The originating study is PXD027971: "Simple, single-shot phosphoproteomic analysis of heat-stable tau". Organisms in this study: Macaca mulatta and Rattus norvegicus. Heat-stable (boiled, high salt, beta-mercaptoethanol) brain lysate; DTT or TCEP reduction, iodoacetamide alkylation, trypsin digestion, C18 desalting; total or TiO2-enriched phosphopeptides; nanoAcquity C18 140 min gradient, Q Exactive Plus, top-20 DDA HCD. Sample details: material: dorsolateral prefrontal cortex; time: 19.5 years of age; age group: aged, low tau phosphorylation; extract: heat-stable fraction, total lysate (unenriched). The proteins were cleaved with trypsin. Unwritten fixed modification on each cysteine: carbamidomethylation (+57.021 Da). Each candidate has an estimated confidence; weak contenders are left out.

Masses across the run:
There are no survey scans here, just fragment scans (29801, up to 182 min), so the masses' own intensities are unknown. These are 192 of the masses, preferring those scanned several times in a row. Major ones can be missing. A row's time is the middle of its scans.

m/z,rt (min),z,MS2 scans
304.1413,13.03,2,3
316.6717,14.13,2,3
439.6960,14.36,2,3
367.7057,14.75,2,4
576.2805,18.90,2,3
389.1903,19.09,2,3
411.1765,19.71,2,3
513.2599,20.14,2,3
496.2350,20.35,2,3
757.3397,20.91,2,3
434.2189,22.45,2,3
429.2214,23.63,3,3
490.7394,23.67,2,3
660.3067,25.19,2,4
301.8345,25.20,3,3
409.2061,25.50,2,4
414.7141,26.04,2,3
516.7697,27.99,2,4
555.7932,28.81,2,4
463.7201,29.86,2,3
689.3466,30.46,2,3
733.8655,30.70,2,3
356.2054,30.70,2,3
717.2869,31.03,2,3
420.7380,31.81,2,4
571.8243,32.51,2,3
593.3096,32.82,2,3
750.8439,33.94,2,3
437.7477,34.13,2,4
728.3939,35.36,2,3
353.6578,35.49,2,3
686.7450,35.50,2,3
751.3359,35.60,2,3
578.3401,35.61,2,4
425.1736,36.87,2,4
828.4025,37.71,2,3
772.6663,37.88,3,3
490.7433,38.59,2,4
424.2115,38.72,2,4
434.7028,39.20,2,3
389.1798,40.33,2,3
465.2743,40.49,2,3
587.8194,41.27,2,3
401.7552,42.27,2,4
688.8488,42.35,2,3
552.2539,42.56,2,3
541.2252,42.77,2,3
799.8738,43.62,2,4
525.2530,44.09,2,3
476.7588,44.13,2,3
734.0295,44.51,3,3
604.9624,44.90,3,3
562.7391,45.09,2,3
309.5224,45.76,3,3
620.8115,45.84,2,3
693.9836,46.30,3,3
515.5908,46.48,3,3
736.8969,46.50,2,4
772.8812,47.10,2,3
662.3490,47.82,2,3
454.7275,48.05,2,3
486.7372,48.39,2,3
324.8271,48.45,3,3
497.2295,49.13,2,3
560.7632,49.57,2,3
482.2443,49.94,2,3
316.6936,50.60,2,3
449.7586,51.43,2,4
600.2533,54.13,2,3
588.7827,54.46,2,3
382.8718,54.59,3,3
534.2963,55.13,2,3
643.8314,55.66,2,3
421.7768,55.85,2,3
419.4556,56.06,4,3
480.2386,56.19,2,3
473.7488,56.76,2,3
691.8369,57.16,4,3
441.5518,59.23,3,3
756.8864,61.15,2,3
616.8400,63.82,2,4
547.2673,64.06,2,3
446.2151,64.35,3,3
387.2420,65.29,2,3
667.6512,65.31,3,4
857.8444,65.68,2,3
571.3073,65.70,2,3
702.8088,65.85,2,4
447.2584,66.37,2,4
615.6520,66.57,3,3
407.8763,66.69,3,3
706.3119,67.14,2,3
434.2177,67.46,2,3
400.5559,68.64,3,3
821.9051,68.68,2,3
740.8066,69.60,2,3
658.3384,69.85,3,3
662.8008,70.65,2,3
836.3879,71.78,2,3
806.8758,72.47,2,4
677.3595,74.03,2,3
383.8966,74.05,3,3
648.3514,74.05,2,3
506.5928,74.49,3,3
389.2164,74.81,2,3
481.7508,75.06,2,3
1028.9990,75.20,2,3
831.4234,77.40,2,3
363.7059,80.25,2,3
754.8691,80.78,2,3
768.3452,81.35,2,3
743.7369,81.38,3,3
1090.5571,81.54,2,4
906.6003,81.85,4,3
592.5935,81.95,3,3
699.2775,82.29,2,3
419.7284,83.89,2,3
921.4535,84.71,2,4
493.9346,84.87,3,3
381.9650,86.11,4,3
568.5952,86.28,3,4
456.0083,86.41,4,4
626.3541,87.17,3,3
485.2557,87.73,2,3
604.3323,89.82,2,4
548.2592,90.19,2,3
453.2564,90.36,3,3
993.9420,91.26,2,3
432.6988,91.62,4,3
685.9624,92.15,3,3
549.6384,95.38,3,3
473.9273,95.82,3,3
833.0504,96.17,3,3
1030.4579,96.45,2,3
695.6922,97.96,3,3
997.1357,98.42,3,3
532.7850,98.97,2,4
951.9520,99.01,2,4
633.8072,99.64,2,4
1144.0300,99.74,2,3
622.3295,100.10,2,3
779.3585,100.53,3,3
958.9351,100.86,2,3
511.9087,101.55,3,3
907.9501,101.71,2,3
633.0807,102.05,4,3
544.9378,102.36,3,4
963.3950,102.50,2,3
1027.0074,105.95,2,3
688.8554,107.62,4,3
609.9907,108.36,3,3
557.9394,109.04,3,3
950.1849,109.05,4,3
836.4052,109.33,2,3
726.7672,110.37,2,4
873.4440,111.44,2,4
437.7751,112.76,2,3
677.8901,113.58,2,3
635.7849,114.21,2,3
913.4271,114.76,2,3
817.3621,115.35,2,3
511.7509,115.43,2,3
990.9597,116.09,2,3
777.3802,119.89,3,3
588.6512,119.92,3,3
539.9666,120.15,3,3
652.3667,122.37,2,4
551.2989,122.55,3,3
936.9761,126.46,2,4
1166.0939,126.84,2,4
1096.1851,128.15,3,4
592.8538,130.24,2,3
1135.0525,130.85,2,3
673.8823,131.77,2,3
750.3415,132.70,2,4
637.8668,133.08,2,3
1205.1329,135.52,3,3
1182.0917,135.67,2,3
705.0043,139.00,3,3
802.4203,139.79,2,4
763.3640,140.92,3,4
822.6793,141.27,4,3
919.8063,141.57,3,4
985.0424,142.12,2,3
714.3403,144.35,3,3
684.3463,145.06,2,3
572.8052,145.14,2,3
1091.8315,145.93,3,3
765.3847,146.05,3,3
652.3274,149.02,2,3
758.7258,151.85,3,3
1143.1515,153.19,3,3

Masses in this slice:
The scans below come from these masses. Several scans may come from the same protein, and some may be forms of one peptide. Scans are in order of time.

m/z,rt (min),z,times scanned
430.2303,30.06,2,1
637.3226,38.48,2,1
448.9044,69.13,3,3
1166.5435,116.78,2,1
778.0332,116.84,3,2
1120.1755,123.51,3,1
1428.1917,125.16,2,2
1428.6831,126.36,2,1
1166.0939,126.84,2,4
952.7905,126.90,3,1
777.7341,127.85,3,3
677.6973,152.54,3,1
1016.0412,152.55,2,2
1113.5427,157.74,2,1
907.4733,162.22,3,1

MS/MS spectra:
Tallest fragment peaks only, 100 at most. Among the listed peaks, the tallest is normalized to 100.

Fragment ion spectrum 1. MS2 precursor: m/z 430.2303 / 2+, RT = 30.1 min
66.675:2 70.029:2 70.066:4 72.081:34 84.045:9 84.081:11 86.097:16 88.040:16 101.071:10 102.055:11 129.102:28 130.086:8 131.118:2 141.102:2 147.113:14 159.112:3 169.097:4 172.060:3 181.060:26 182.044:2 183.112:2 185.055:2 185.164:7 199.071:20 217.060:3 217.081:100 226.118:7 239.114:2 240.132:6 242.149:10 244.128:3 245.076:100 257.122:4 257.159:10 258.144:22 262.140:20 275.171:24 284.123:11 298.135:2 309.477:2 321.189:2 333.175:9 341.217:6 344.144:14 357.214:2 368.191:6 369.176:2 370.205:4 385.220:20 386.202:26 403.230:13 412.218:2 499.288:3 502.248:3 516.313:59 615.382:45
Marked peaks:
y1 147.11
y2 275.17
y3 403.23
y4 516.31
y5 615.38
b2 245.08
b3 344.14
y1-H2O 129.10
y1-NH3 130.09
y2-H2O 257.16
y2-NH3 258.14
y3-H2O 385.22
y3-NH3 386.20
y4-NH3 499.29
a1 88.04
a2 217.08
internal-LQ 242.15
internal-QQ 257.12
internal-VLQ 341.22
internal-LQQ 370.21
imm V 72.08
imm E-H2O 84.05
imm K-NH3 84.08
imm L/I 86.10
imm Q 101.07
imm E 102.06
Best candidate: DEVLQQK, probability 99%
Protein: Microtubule associated protein 1A (EGK_17426, G7MX09)

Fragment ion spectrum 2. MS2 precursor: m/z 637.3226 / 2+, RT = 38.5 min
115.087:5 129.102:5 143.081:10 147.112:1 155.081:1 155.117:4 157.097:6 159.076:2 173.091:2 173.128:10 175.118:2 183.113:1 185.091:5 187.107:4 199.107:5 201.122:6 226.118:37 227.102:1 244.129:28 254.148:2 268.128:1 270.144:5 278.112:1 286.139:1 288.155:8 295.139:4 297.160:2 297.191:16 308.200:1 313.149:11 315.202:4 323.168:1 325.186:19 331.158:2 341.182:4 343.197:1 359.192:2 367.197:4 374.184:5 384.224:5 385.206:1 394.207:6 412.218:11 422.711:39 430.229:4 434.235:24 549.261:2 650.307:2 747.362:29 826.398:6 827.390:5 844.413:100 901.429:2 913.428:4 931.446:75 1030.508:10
Marked peaks:
y1 175.12
y4 434.24
y5 549.26
y6 650.31
y7 747.36
y7 2+ 374.18
y8 844.41
y8 2+ 422.71
y9 931.45
y10 1030.51
b2 143.08
b3 244.13
b4 343.20
b5 430.23
y8-H2O 826.40
y8-NH3 827.39
y9-H2O 913.43
b3-H2O 226.12
b4-H2O 325.19
b5-H2O 412.22
a2 115.09
a4 315.20
internal-AT-H2O 155.08
internal-SP-CO 157.10
internal-GT 159.08
internal-AT 173.09
internal-TV-CO 173.13
internal-TV-H2O 183.11
internal-SP 185.09
internal-VS 187.11
internal-PT 199.11
internal-TV 201.12
internal-TVS-H2O 270.14
internal-TVS 288.16
internal-ATVS 359.19
internal-TVSP 385.21
Best candidate: AATVSPPTDGTTR, probability 99%
Protein: Microtubule associated protein 1A (EGK_17426, G7MX09)

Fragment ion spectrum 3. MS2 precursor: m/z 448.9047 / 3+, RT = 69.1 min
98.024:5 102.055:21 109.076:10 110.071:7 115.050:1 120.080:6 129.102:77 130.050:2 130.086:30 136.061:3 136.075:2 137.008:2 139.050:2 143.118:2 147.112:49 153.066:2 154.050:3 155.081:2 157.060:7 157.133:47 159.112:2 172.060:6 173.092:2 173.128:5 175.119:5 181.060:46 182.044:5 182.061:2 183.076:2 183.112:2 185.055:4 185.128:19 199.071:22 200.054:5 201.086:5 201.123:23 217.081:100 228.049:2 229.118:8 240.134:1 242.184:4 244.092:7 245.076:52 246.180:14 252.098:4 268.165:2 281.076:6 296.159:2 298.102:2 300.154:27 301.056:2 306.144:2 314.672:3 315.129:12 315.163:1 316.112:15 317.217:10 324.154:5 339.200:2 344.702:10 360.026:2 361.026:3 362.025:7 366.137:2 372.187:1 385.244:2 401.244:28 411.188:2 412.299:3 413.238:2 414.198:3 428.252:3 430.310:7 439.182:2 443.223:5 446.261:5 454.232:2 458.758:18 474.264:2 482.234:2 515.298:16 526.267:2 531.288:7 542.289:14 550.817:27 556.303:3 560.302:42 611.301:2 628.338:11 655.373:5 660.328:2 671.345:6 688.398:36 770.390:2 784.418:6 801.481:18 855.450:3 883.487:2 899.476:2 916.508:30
Marked peaks:
y1 147.11
y2 246.18
y3 317.22
y3 2+ 159.11
y4 446.26
y5 560.30
y6 688.40
y6 2+ 344.70
y7 801.48
y7 2+ 401.24
y8 916.51
y8 2+ 458.76
y9 2+ 515.30
y10 2+ 550.82
b2 245.08
b3 316.11
y1-H2O 129.10
y1-NH3 130.09
y4-H2O 428.25
y5-H2O 542.29
y8-NH3 899.48
b3-H2O 298.10
b4-H2O 411.19
a2 217.08
p-NH3 3+ 443.22
internal-AL-CO 157.13
internal-EA-CO 173.09
internal-EA-H2O 183.08
internal-AL 185.13
internal-EA 201.09
internal-LD-CO 201.12
internal-LD 229.12
internal-IK 242.18
internal-NE 244.09
internal-ALD 300.15
internal-NEA 315.13
internal-KNE 372.19
internal-ALDI 413.24
internal-NEAV 414.20
imm E 102.06
Best candidate: DEALDIKNEAVK, probability 99%
Protein: Microtubule associated protein 1A (EGK_17426, G7MX09)

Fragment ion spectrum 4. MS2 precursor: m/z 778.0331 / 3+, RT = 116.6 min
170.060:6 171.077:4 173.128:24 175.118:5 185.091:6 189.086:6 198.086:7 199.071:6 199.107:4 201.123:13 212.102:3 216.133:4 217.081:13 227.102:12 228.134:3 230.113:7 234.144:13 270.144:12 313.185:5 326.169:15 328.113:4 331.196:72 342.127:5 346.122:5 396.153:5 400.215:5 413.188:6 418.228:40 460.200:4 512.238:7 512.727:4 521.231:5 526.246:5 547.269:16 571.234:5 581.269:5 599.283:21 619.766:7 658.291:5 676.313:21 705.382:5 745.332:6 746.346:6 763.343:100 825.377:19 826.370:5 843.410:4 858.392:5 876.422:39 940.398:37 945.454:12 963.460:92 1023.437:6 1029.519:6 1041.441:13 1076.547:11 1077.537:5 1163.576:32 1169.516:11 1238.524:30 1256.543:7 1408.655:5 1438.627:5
Marked peaks:
y2 234.14
y3 331.20
y4 418.23
y5 547.27
y6 676.31
y7 763.34
y8 876.42
y9 963.46
y10 1076.55
y11 1163.58
b3 413.19
b5 599.28
b7 825.38
b8 940.40
b9 1041.44
b10 1169.52
b11 1256.54
y2-H2O 216.13
y3-H2O 313.19
y4-H2O 400.22
y7-H2O 745.33
y9-H2O 945.45
y16-H2O 2+ 858.39
b5-H2O 581.27
b9-H2O 1023.44
b11-H2O 1238.52
b13-H2O 1438.63
internal-SL-CO 173.13
internal-SP 185.09
internal-DT-CO 189.09
internal-DT-H2O 199.07
internal-PE-CO 199.11
internal-SL 201.12
internal-TQ-H2O 212.10
internal-DT 217.08
internal-PE 227.10
internal-TQ 230.11
internal-PEV 326.17
internal-EDT-H2O 328.11
internal-PED 342.13
internal-EDT 346.12
internal-PEDTQ 571.23
Best candidate: WPEVSPEDTQSLSLSEESPSK, probability 99%
Protein: Microtubule associated protein 1A (EGK_17426, G7MX09)

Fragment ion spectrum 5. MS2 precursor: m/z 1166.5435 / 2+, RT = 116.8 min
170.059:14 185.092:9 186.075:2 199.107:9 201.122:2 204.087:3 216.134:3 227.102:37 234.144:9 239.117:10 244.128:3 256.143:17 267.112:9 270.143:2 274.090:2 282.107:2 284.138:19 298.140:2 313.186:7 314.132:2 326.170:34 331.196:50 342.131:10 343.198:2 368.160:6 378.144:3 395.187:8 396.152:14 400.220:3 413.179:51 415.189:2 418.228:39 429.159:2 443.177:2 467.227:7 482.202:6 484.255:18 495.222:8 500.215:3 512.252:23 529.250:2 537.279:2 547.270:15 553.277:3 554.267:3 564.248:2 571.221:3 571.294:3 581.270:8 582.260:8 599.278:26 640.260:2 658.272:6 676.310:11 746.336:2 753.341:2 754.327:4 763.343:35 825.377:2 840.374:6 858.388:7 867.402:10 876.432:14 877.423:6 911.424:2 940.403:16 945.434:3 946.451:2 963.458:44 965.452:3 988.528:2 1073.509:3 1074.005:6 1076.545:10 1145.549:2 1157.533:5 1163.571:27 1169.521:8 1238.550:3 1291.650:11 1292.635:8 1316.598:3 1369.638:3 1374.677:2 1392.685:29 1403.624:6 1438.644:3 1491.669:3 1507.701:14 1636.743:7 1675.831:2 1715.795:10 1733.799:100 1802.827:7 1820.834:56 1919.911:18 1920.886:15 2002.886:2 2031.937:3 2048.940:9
The same neutral mass as scan 4, in a different charge state and at about the same time. Recurring here: that scan's y4, y5, y6, y7, y8, y9, y10 and y11.
Marked peaks:
y2 234.14
y3 331.20
y4 418.23
y5 547.27
y6 676.31
y7 763.34
y8 876.43
y9 963.46
y10 1076.55
y11 1163.57
y12 1291.65
y13 1392.69
y14 1507.70
y15 1636.74
y16 1733.80
y16 2+ 867.40
y17 1820.83
y18 1919.91
y19 2048.94
y20 2+ 1073.51
b2 284.14
b3 413.18
b4 512.25
b5 599.28
b7 825.38
b8 940.40
b10 1169.52
b12 1369.64
y2-H2O 216.13
y3-H2O 313.19
y4-H2O 400.22
y9-H2O 945.43
y11-H2O 1145.55
y13-H2O 1374.68
y16-H2O 1715.80
y16-H2O 2+ 858.39
y17-H2O 1802.83
y19-NH3 2031.94
b5-H2O 581.27
b13-H2O 1438.64
a2 256.14
a4 484.26
p-H2O 2+ 1157.53
internal-SP 185.09
internal-PE-CO 199.11
internal-SL 201.12
internal-PE 227.10
internal-SPE 314.13
internal-PEV 326.17
internal-PED 342.13
internal-SPED 429.16
internal-PEDT 443.18
y20 2+ M+1 1074.01
Best candidate: WPEVSPEDTQSLSLSEESPSK, probability 99%
Protein: Microtubule associated protein 1A (EGK_17426, G7MX09)

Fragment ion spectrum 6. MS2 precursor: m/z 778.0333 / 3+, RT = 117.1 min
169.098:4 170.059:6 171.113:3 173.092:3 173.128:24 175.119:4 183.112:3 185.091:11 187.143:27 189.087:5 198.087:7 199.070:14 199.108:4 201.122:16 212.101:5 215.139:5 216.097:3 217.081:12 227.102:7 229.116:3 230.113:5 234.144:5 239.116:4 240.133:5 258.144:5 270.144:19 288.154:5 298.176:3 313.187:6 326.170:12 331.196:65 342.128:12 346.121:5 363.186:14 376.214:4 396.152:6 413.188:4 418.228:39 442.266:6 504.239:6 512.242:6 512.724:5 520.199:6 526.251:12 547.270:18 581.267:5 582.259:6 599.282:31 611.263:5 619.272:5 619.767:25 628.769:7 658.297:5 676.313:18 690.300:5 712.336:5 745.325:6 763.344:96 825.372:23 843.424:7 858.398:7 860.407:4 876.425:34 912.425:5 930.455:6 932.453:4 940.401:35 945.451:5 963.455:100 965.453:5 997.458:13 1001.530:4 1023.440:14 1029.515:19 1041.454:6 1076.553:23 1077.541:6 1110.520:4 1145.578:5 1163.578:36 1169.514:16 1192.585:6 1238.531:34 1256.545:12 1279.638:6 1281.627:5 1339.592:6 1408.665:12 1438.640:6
The same precursor as scan 4. The peaks in common include that scan's y4, y5, y6, y7, y8, y9, y10 and y11.
Marked peaks:
y2 234.14
y3 331.20
y4 418.23
y5 547.27
y6 676.31
y7 763.34
y8 876.43
y9 963.46
y10 1076.55
y11 1163.58
b3 413.19
b4 512.24
b5 599.28
b7 825.37
b8 940.40
b9 1041.45
b10 1169.51
b11 1256.55
y3-H2O 313.19
y6-H2O 658.30
y7-H2O 745.33
y9-H2O 945.45
y11-H2O 1145.58
y16-H2O 2+ 858.40
b5-H2O 581.27
b9-H2O 1023.44
b11-H2O 1238.53
b13-H2O 1438.64
internal-SL-CO 173.13
internal-SL-H2O 183.11
internal-SP 185.09
internal-DT-CO 189.09
internal-QS-H2O 198.09
internal-DT-H2O 199.07
internal-PE-CO 199.11
internal-SL 201.12
internal-TQ-H2O 212.10
internal-QS 216.10
internal-DT 217.08
internal-PE 227.10
internal-EV 229.12
internal-TQ 230.11
internal-SLS-H2O 270.14
internal-SLS 288.15
internal-PEV 326.17
internal-PED 342.13
internal-EDT 346.12
Best candidate: WPEVSPEDTQSLSLSEESPSK, probability 99%
Protein: Microtubule associated protein 1A (EGK_17426, G7MX09)

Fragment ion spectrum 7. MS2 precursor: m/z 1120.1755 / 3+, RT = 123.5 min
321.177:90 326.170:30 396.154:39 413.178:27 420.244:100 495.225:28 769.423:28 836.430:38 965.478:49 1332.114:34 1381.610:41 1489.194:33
Marked peaks:
y3 321.18
y4 420.24
y8 836.43
y9 965.48
y24 2+ 1332.11
b3 413.18
y28-H3PO4 2+ 1489.19
internal-PEV 326.17
Best candidate: WPEVSPEDTQSLSLSEES[+79.9663]PSKETSLDVSSK, probability 25% or WPEVS[+79.9663]PEDTQSLSLSEESPSKETSLDVSSK, probability 10% or WPEVSPEDTQSLSLS[+79.9663]EESPSKETSLDVSSK, probability 5% or WPEVSPEDTQSLS[+79.9663]LSEESPSKETSLDVSSK, probability 5% or anything else, probability 55%
The peaks do not settle the modification site.
Protein: Microtubule associated protein 1A (EGK_17426, G7MX09), if the peptide is right

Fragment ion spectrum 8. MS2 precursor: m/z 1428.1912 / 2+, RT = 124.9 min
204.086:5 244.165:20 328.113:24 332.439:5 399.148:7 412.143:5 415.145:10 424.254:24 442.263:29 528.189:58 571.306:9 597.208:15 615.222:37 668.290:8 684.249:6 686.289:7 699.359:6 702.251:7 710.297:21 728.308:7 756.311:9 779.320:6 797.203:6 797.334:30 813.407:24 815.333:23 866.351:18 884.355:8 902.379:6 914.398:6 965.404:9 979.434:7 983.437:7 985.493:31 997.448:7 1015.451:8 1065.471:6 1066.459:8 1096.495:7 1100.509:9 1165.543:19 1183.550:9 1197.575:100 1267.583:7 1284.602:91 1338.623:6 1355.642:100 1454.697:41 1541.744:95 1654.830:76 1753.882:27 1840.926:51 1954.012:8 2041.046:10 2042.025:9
Marked peaks:
y2 244.17
y4 442.26
y5 571.31
y6 699.36
y7 813.41
y9 985.49
y10 1100.51
y11 1197.58
y12 1284.60
y13 1355.64
y14 1454.70
y15 1541.74
y16 1654.83
y17 1753.88
y18 1840.93
y19 1954.01
y20 2041.05
b7 686.29
b8 815.33
b9 902.38
b10 1015.45
y4-H2O 424.25
y12-NH3 1267.58
y13-NH3 1338.62
b7-H2O 668.29
b8-H2O 797.33
b9-H2O 884.36
b10-H2O 997.45
b12-H2O 1183.55
internal-PDD 328.11
internal-PDDA 399.15
internal-SPDD 415.15
internal-PDDAE 528.19
internal-PDDAES 615.22
Best candidate: SLSPDDAESLSVLSVASPDTANQEPTPK, probability 99%
Protein: Microtubule associated protein 1A (EGK_17426, G7MX09)

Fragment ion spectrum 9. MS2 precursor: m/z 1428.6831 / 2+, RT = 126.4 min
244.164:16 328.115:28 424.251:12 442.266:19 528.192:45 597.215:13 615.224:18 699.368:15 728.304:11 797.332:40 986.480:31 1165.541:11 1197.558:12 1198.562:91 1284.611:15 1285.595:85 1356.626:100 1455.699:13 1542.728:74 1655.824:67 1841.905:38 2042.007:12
Relative to scan 8, this peptide measures about 0.98 Da heavier. The peaks in common include scan 8's y2, y4 and y6. Shifted by that mass: that scan's y9 to 986.48, y11 to 1198.56, y12 to 1285.60, y13 to 1356.63, y14 to 1455.70.
Marked peaks:
y2 244.16
y4 442.27
y6 699.37
y9 986.48
y11 1198.56
y12 1285.60
y13 1356.63
y14 1455.70
y15 1542.73
y16 1655.82
y18 1841.91
y20 2042.01
y4-H2O 424.25
b8-H2O 797.33
internal-PDD 328.12
internal-PDDAE 528.19
internal-PDDAES 615.22
Best candidate: SLSPDDAESLSVLSVASPDTAN[+0.9840]QEPTPK, probability 85% or anything else, probability 15%
Protein: Microtubule associated protein 1A (EGK_17426, G7MX09)

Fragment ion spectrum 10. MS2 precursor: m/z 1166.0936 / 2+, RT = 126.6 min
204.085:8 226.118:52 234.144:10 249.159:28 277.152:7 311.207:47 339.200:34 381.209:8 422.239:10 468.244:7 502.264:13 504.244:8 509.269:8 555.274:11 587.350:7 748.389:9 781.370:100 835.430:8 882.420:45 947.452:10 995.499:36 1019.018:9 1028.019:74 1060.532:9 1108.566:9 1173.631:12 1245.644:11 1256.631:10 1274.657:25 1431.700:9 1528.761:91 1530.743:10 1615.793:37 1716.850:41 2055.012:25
Marked peaks:
y2 234.14
y3 381.21
y4 468.24
y5 555.27
y7 781.37
y8 882.42
y9 995.50
y11 1245.64
y13 1431.70
y14 1528.76
y15 1615.79
y16 1716.85
y20 2055.01
y20 2+ 1028.02
b2 277.15
b5 502.26
y20-H2O 2+ 1019.02
a2 249.16
internal-PGA 226.12
internal-LPGA 339.20
Best candidate: YLPGAITSPGEHILTPESSFSK, probability 99%
Protein: Microtubule associated protein 1A (EGK_17426, G7MX09)

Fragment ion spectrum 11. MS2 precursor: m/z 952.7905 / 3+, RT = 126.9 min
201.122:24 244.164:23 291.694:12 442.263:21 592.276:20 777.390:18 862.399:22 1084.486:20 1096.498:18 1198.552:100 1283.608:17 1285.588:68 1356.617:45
Marked peaks:
y2 244.16
y4 442.26
y11 1198.55
y12 1285.59
y13 1356.62
b2 201.12
Best candidate: SLSPDDAESLSVLSVASPDTAN[+0.9840]QEPTPK, probability 35% or SLSPDDAESLSVLSVASPDTANQ[+0.9840]EPTPK, probability 20% or anything else, probability 45%
The peaks do not settle the modification site.
Protein: Microtubule associated protein 1A (EGK_17426, G7MX09), if the peptide is right

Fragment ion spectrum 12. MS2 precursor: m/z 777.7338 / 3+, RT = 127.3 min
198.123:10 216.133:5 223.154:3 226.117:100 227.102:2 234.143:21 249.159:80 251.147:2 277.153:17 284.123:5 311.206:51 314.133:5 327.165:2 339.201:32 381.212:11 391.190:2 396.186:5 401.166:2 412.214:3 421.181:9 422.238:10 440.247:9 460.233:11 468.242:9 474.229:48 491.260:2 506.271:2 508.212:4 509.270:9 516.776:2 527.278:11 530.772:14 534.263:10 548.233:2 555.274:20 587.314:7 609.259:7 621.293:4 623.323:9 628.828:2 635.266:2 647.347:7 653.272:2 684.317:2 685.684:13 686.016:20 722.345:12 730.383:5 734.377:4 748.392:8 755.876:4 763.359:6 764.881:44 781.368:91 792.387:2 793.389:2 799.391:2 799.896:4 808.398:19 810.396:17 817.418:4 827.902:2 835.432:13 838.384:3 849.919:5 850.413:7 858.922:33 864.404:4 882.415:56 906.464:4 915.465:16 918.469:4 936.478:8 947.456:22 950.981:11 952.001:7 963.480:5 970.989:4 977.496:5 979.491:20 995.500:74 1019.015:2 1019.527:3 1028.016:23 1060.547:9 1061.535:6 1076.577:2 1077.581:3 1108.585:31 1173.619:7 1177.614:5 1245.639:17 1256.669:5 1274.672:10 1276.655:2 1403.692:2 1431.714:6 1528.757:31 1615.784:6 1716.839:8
Same neutral mass as scan 10, in a different charge state. The peaks in common include scan 10's y8, y9, y11, y13, y14, y15, y16 and y20 2+.
Marked peaks:
y2 234.14
y3 381.21
y4 468.24
y5 555.27
y6 684.32
y7 781.37
y7 2+ 391.19
y8 882.42
y9 995.50
y10 1108.59
y11 1245.64
y11 2+ 623.32
y13 1431.71
y14 1528.76
y14 2+ 764.88
y15 1615.78
y15 2+ 808.40
y16 1716.84
y16 2+ 858.92
y17 2+ 915.47
y18 2+ 950.98
y19 2+ 979.49
y20 2+ 1028.02
y20 3+ 685.68
b2 277.15
y2-H2O 216.13
y7-H2O 763.36
y8-H2O 864.40
y9-H2O 977.50
y14-H2O 2+ 755.88
y15-H2O 2+ 799.39
y16-H2O 2+ 849.92
y16-NH3 2+ 850.41
y17-H2O 2+ 906.46
y20-H2O 2+ 1019.02
a2 249.16
internal-HI-CO 223.15
internal-PGA 226.12
internal-PE 227.10
internal-HI 251.15
internal-PGE 284.12
internal-PES 314.13
internal-LPGA 339.20
internal-PESS 401.17
internal-PGEH 421.18
internal-PGAIT 440.25
internal-PGAITS 527.28
internal-PGEHI 534.26
internal-PESSF 548.23
internal-PESSFS 635.27
internal-PGEHIL 647.35
y20 3+ M+1 686.02
y15-H2O 2+ M+1 799.90
Best candidate: YLPGAITSPGEHILTPESSFSK, probability 99%
Protein: Microtubule associated protein 1A (EGK_17426, G7MX09)

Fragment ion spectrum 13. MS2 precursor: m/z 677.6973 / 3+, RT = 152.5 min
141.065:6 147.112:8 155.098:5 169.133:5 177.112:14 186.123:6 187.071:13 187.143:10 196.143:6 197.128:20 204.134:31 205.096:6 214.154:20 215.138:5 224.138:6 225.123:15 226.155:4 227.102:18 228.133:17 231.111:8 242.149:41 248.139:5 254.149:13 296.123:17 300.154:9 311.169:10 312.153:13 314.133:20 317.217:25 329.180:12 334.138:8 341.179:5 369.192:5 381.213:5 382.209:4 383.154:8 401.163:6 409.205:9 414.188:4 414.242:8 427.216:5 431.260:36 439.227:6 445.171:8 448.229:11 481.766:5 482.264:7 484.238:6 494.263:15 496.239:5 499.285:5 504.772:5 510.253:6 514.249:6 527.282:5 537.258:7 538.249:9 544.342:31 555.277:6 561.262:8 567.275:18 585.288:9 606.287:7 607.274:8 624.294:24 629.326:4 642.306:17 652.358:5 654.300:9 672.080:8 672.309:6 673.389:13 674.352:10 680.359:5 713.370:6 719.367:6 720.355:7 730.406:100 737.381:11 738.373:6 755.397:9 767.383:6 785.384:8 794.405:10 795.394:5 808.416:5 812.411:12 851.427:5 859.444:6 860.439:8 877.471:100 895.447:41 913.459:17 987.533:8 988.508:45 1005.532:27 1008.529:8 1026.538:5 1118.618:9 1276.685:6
Marked peaks:
y1 147.11
y2 204.13
y3 317.22
y4 431.26
y5 544.34
y6 673.39
y7 730.41
y8 877.47
y9 1005.53
y10 1118.62
y12 1276.69
b2 242.15
b3 329.18
b5 555.28
b6 642.31
b7 755.40
b8 812.41
b9 913.46
b10 1026.54
y2-H2O 186.12
y9-NH3 988.51
y9-H2O 2+ 494.26
b2-H2O 224.14
b2-NH3 225.12
b3-H2O 311.17
b3-NH3 312.15
b4-NH3 409.21
b5-NH3 538.25
b6-H2O 624.29
b7-H2O 737.38
b8-H2O 794.41
b9-H2O 895.45
b10-H2O 1008.53
a2 214.15
a5 527.28
internal-GE 187.07
internal-TL-CO 187.14
internal-TL-H2O 197.13
internal-FG 205.10
internal-TL 215.14
internal-PE 227.10
internal-LN 228.13
internal-SPE-H2O 296.12
internal-GEL 300.15
internal-SPE 314.13
internal-FGE 334.14
internal-SPES 401.16
internal-LSPE 427.22
internal-PESLG 484.24
internal-PESLGT 585.29
Best candidate: QLSPESLGTLQFGELNLGK, probability 99%
Protein: Microtubule associated protein 1A (EGK_17426, G7MX09)

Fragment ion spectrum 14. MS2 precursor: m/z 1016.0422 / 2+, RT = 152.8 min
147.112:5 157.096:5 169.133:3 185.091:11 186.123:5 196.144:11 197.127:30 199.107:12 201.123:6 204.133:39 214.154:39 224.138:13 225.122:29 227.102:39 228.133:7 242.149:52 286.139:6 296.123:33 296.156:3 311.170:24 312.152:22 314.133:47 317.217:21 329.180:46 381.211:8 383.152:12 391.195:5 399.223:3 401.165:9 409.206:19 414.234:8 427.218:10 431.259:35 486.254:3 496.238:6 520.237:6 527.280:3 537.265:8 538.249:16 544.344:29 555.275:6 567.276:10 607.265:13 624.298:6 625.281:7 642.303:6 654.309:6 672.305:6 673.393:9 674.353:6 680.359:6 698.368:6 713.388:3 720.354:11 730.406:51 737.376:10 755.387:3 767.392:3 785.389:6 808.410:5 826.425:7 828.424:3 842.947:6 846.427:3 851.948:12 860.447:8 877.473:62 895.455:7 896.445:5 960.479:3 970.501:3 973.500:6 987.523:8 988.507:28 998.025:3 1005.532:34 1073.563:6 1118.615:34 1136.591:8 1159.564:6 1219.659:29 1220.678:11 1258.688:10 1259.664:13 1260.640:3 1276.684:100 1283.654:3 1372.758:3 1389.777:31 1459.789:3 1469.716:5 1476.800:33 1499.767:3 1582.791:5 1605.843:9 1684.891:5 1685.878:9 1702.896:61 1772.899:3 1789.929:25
The same neutral mass as scan 13, in a different charge state and at about the same time. Shared peaks include scan 13's y3, y4, y5, y7, y8, y9, y10 and y12.
Marked peaks:
y1 147.11
y2 204.13
y3 317.22
y4 431.26
y5 544.34
y7 730.41
y8 877.47
y9 1005.53
y10 1118.62
y11 1219.66
y12 1276.68
y13 1389.78
y14 1476.80
y15 1605.84
y16 1702.90
y16 2+ 851.95
y17 1789.93
b2 242.15
b3 329.18
b5 555.28
b6 642.30
b7 755.39
y2-H2O 186.12
y4-NH3 414.23
y8-NH3 860.45
y9-H2O 987.52
y9-NH3 988.51
y12-NH3 1259.66
y16-H2O 1684.89
y16-NH3 1685.88
y16-H2O 2+ 842.95
y17-NH3 1772.90
b2-H2O 224.14
b2-NH3 225.12
b3-H2O 311.17
b3-NH3 312.15
b4-NH3 409.21
b5-H2O 537.27
b5-NH3 538.25
b6-H2O 624.30
b6-NH3 625.28
b7-H2O 737.38
b11-H2O 1136.59
b12-H2O 1283.65
b14-H2O 1469.72
b15-H2O 1582.79
a2 214.15
a5 527.28
internal-SP-CO 157.10
internal-SP 185.09
internal-PE-CO 199.11
internal-LS 201.12
internal-PE 227.10
internal-LN 228.13
internal-SPE-H2O 296.12
internal-SPE 314.13
internal-SPES 401.17
internal-LSPE 427.22
Best candidate: QLSPESLGTLQFGELNLGK, probability 99%
Protein: Microtubule associated protein 1A (EGK_17426, G7MX09)

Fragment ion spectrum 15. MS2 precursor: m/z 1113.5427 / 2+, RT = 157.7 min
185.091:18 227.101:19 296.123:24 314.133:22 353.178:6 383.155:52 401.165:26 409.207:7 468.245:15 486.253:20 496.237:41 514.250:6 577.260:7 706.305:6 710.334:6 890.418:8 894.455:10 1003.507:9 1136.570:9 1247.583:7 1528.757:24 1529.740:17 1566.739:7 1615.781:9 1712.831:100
Marked peaks:
y4 577.26
y5 706.31
y7 890.42
y8 1003.51
y10 1247.58
y13 1528.76
y14 1615.78
y15 1712.83
b2 185.09
b3 314.13
b4 401.17
b5 514.25
b3-H2O 296.12
b4-H2O 383.16
b5-H2O 496.24
a5 486.25
internal-PE 227.10
internal-PSPA 353.18
Best candidate: SPESLPSPALEDIAIEWEDK, probability 99%
Protein: Microtubule associated protein 1A (EGK_17426, G7MX09)

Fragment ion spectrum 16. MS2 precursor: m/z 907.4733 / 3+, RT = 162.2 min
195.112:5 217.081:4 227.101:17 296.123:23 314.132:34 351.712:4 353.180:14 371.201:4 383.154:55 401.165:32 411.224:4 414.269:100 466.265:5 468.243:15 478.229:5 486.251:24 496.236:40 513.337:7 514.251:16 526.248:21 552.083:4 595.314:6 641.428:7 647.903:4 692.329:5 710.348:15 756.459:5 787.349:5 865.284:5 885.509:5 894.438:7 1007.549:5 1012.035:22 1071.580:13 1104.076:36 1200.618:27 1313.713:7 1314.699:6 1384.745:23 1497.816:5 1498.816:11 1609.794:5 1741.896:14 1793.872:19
Against scan 15, the neutral mass is about 494.33 Da heavier. The peaks in common include that scan's b3, b4 and b5. Moved by the same mass: scan 15's y4 to 1071.58 (y9 here), y5 to 1200.62 (y10 here), y7 to 1384.75 (y12 here), y8 to 1497.82 (y13 here), y10 to 1741.90 (y15 here).
Marked peaks:
y4 414.27
y5 513.34
y6 641.43
y7 756.46
y8 885.51
y9 1071.58
y10 1200.62
y11 1313.71
y12 1384.75
y13 1497.82
y15 1741.90
y18 2+ 1012.04
y20 2+ 1104.08
b3 314.13
b4 401.17
b5 514.25
b3-H2O 296.12
b4-H2O 383.15
b5-H2O 496.24
a5 486.25
internal-ES 217.08
internal-PE 227.10
internal-PSPA 353.18
internal-PALE 411.22
internal-PSPAL 466.27
internal-PALED 526.25
Best candidate: SPESLPSPALEDIAIEWEDKVPGLK, probability 99%
Protein: Microtubule associated protein 1A (EGK_17426, G7MX09)

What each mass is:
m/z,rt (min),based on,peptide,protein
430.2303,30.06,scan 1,DEVLQQK,Microtubule associated protein 1A (G7MX09)
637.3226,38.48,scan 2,AATVSPPTDGTTR,Microtubule associated protein 1A (G7MX09)
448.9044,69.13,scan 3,DEALDIKNEAVK,Microtubule associated protein 1A (G7MX09)
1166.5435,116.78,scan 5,WPEVSPEDTQSLSLSEESPSK,Microtubule associated protein 1A (G7MX09)
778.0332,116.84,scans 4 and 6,WPEVSPEDTQSLSLSEESPSK,Microtubule associated protein 1A (G7MX09)
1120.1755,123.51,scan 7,WPEVSPEDTQSLSLSEES[+79.9663]PSKETSLDVSSK (only a guess),"Microtubule associated protein 1A (G7MX09), if the peptide is right"
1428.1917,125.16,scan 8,SLSPDDAESLSVLSVASPDTANQEPTPK,Microtubule associated protein 1A (G7MX09)
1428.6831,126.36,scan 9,SLSPDDAESLSVLSVASPDTAN[+0.9840]QEPTPK,Microtubule associated protein 1A (G7MX09)
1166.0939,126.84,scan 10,YLPGAITSPGEHILTPESSFSK,Microtubule associated protein 1A (G7MX09)
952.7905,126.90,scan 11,SLSPDDAESLSVLSVASPDTAN[+0.9840]QEPTPK (only a guess),"Microtubule associated protein 1A (G7MX09), if the peptide is right"
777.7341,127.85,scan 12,YLPGAITSPGEHILTPESSFSK,Microtubule associated protein 1A (G7MX09)
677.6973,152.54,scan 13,QLSPESLGTLQFGELNLGK,Microtubule associated protein 1A (G7MX09)
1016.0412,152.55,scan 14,QLSPESLGTLQFGELNLGK,Microtubule associated protein 1A (G7MX09)
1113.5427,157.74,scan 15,SPESLPSPALEDIAIEWEDK,Microtubule associated protein 1A (G7MX09)
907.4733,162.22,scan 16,SPESLPSPALEDIAIEWEDKVPGLK,Microtubule associated protein 1A (G7MX09)

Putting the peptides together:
- Scans 1, 2, 3, 4, 5, 6, 8, 9, 10, 12, 13, 14, 15 and 16: 9 peptides of Microtubule associated protein 1A (EGK_17426, G7MX09). These scans cover residues 1382-1409, 1424-1444, 1454-1472, 1498-1510, 1542-1588, 1603-1609 and 1630-1641 of its 2992 residues. Scans 7 and 11 may belong here too.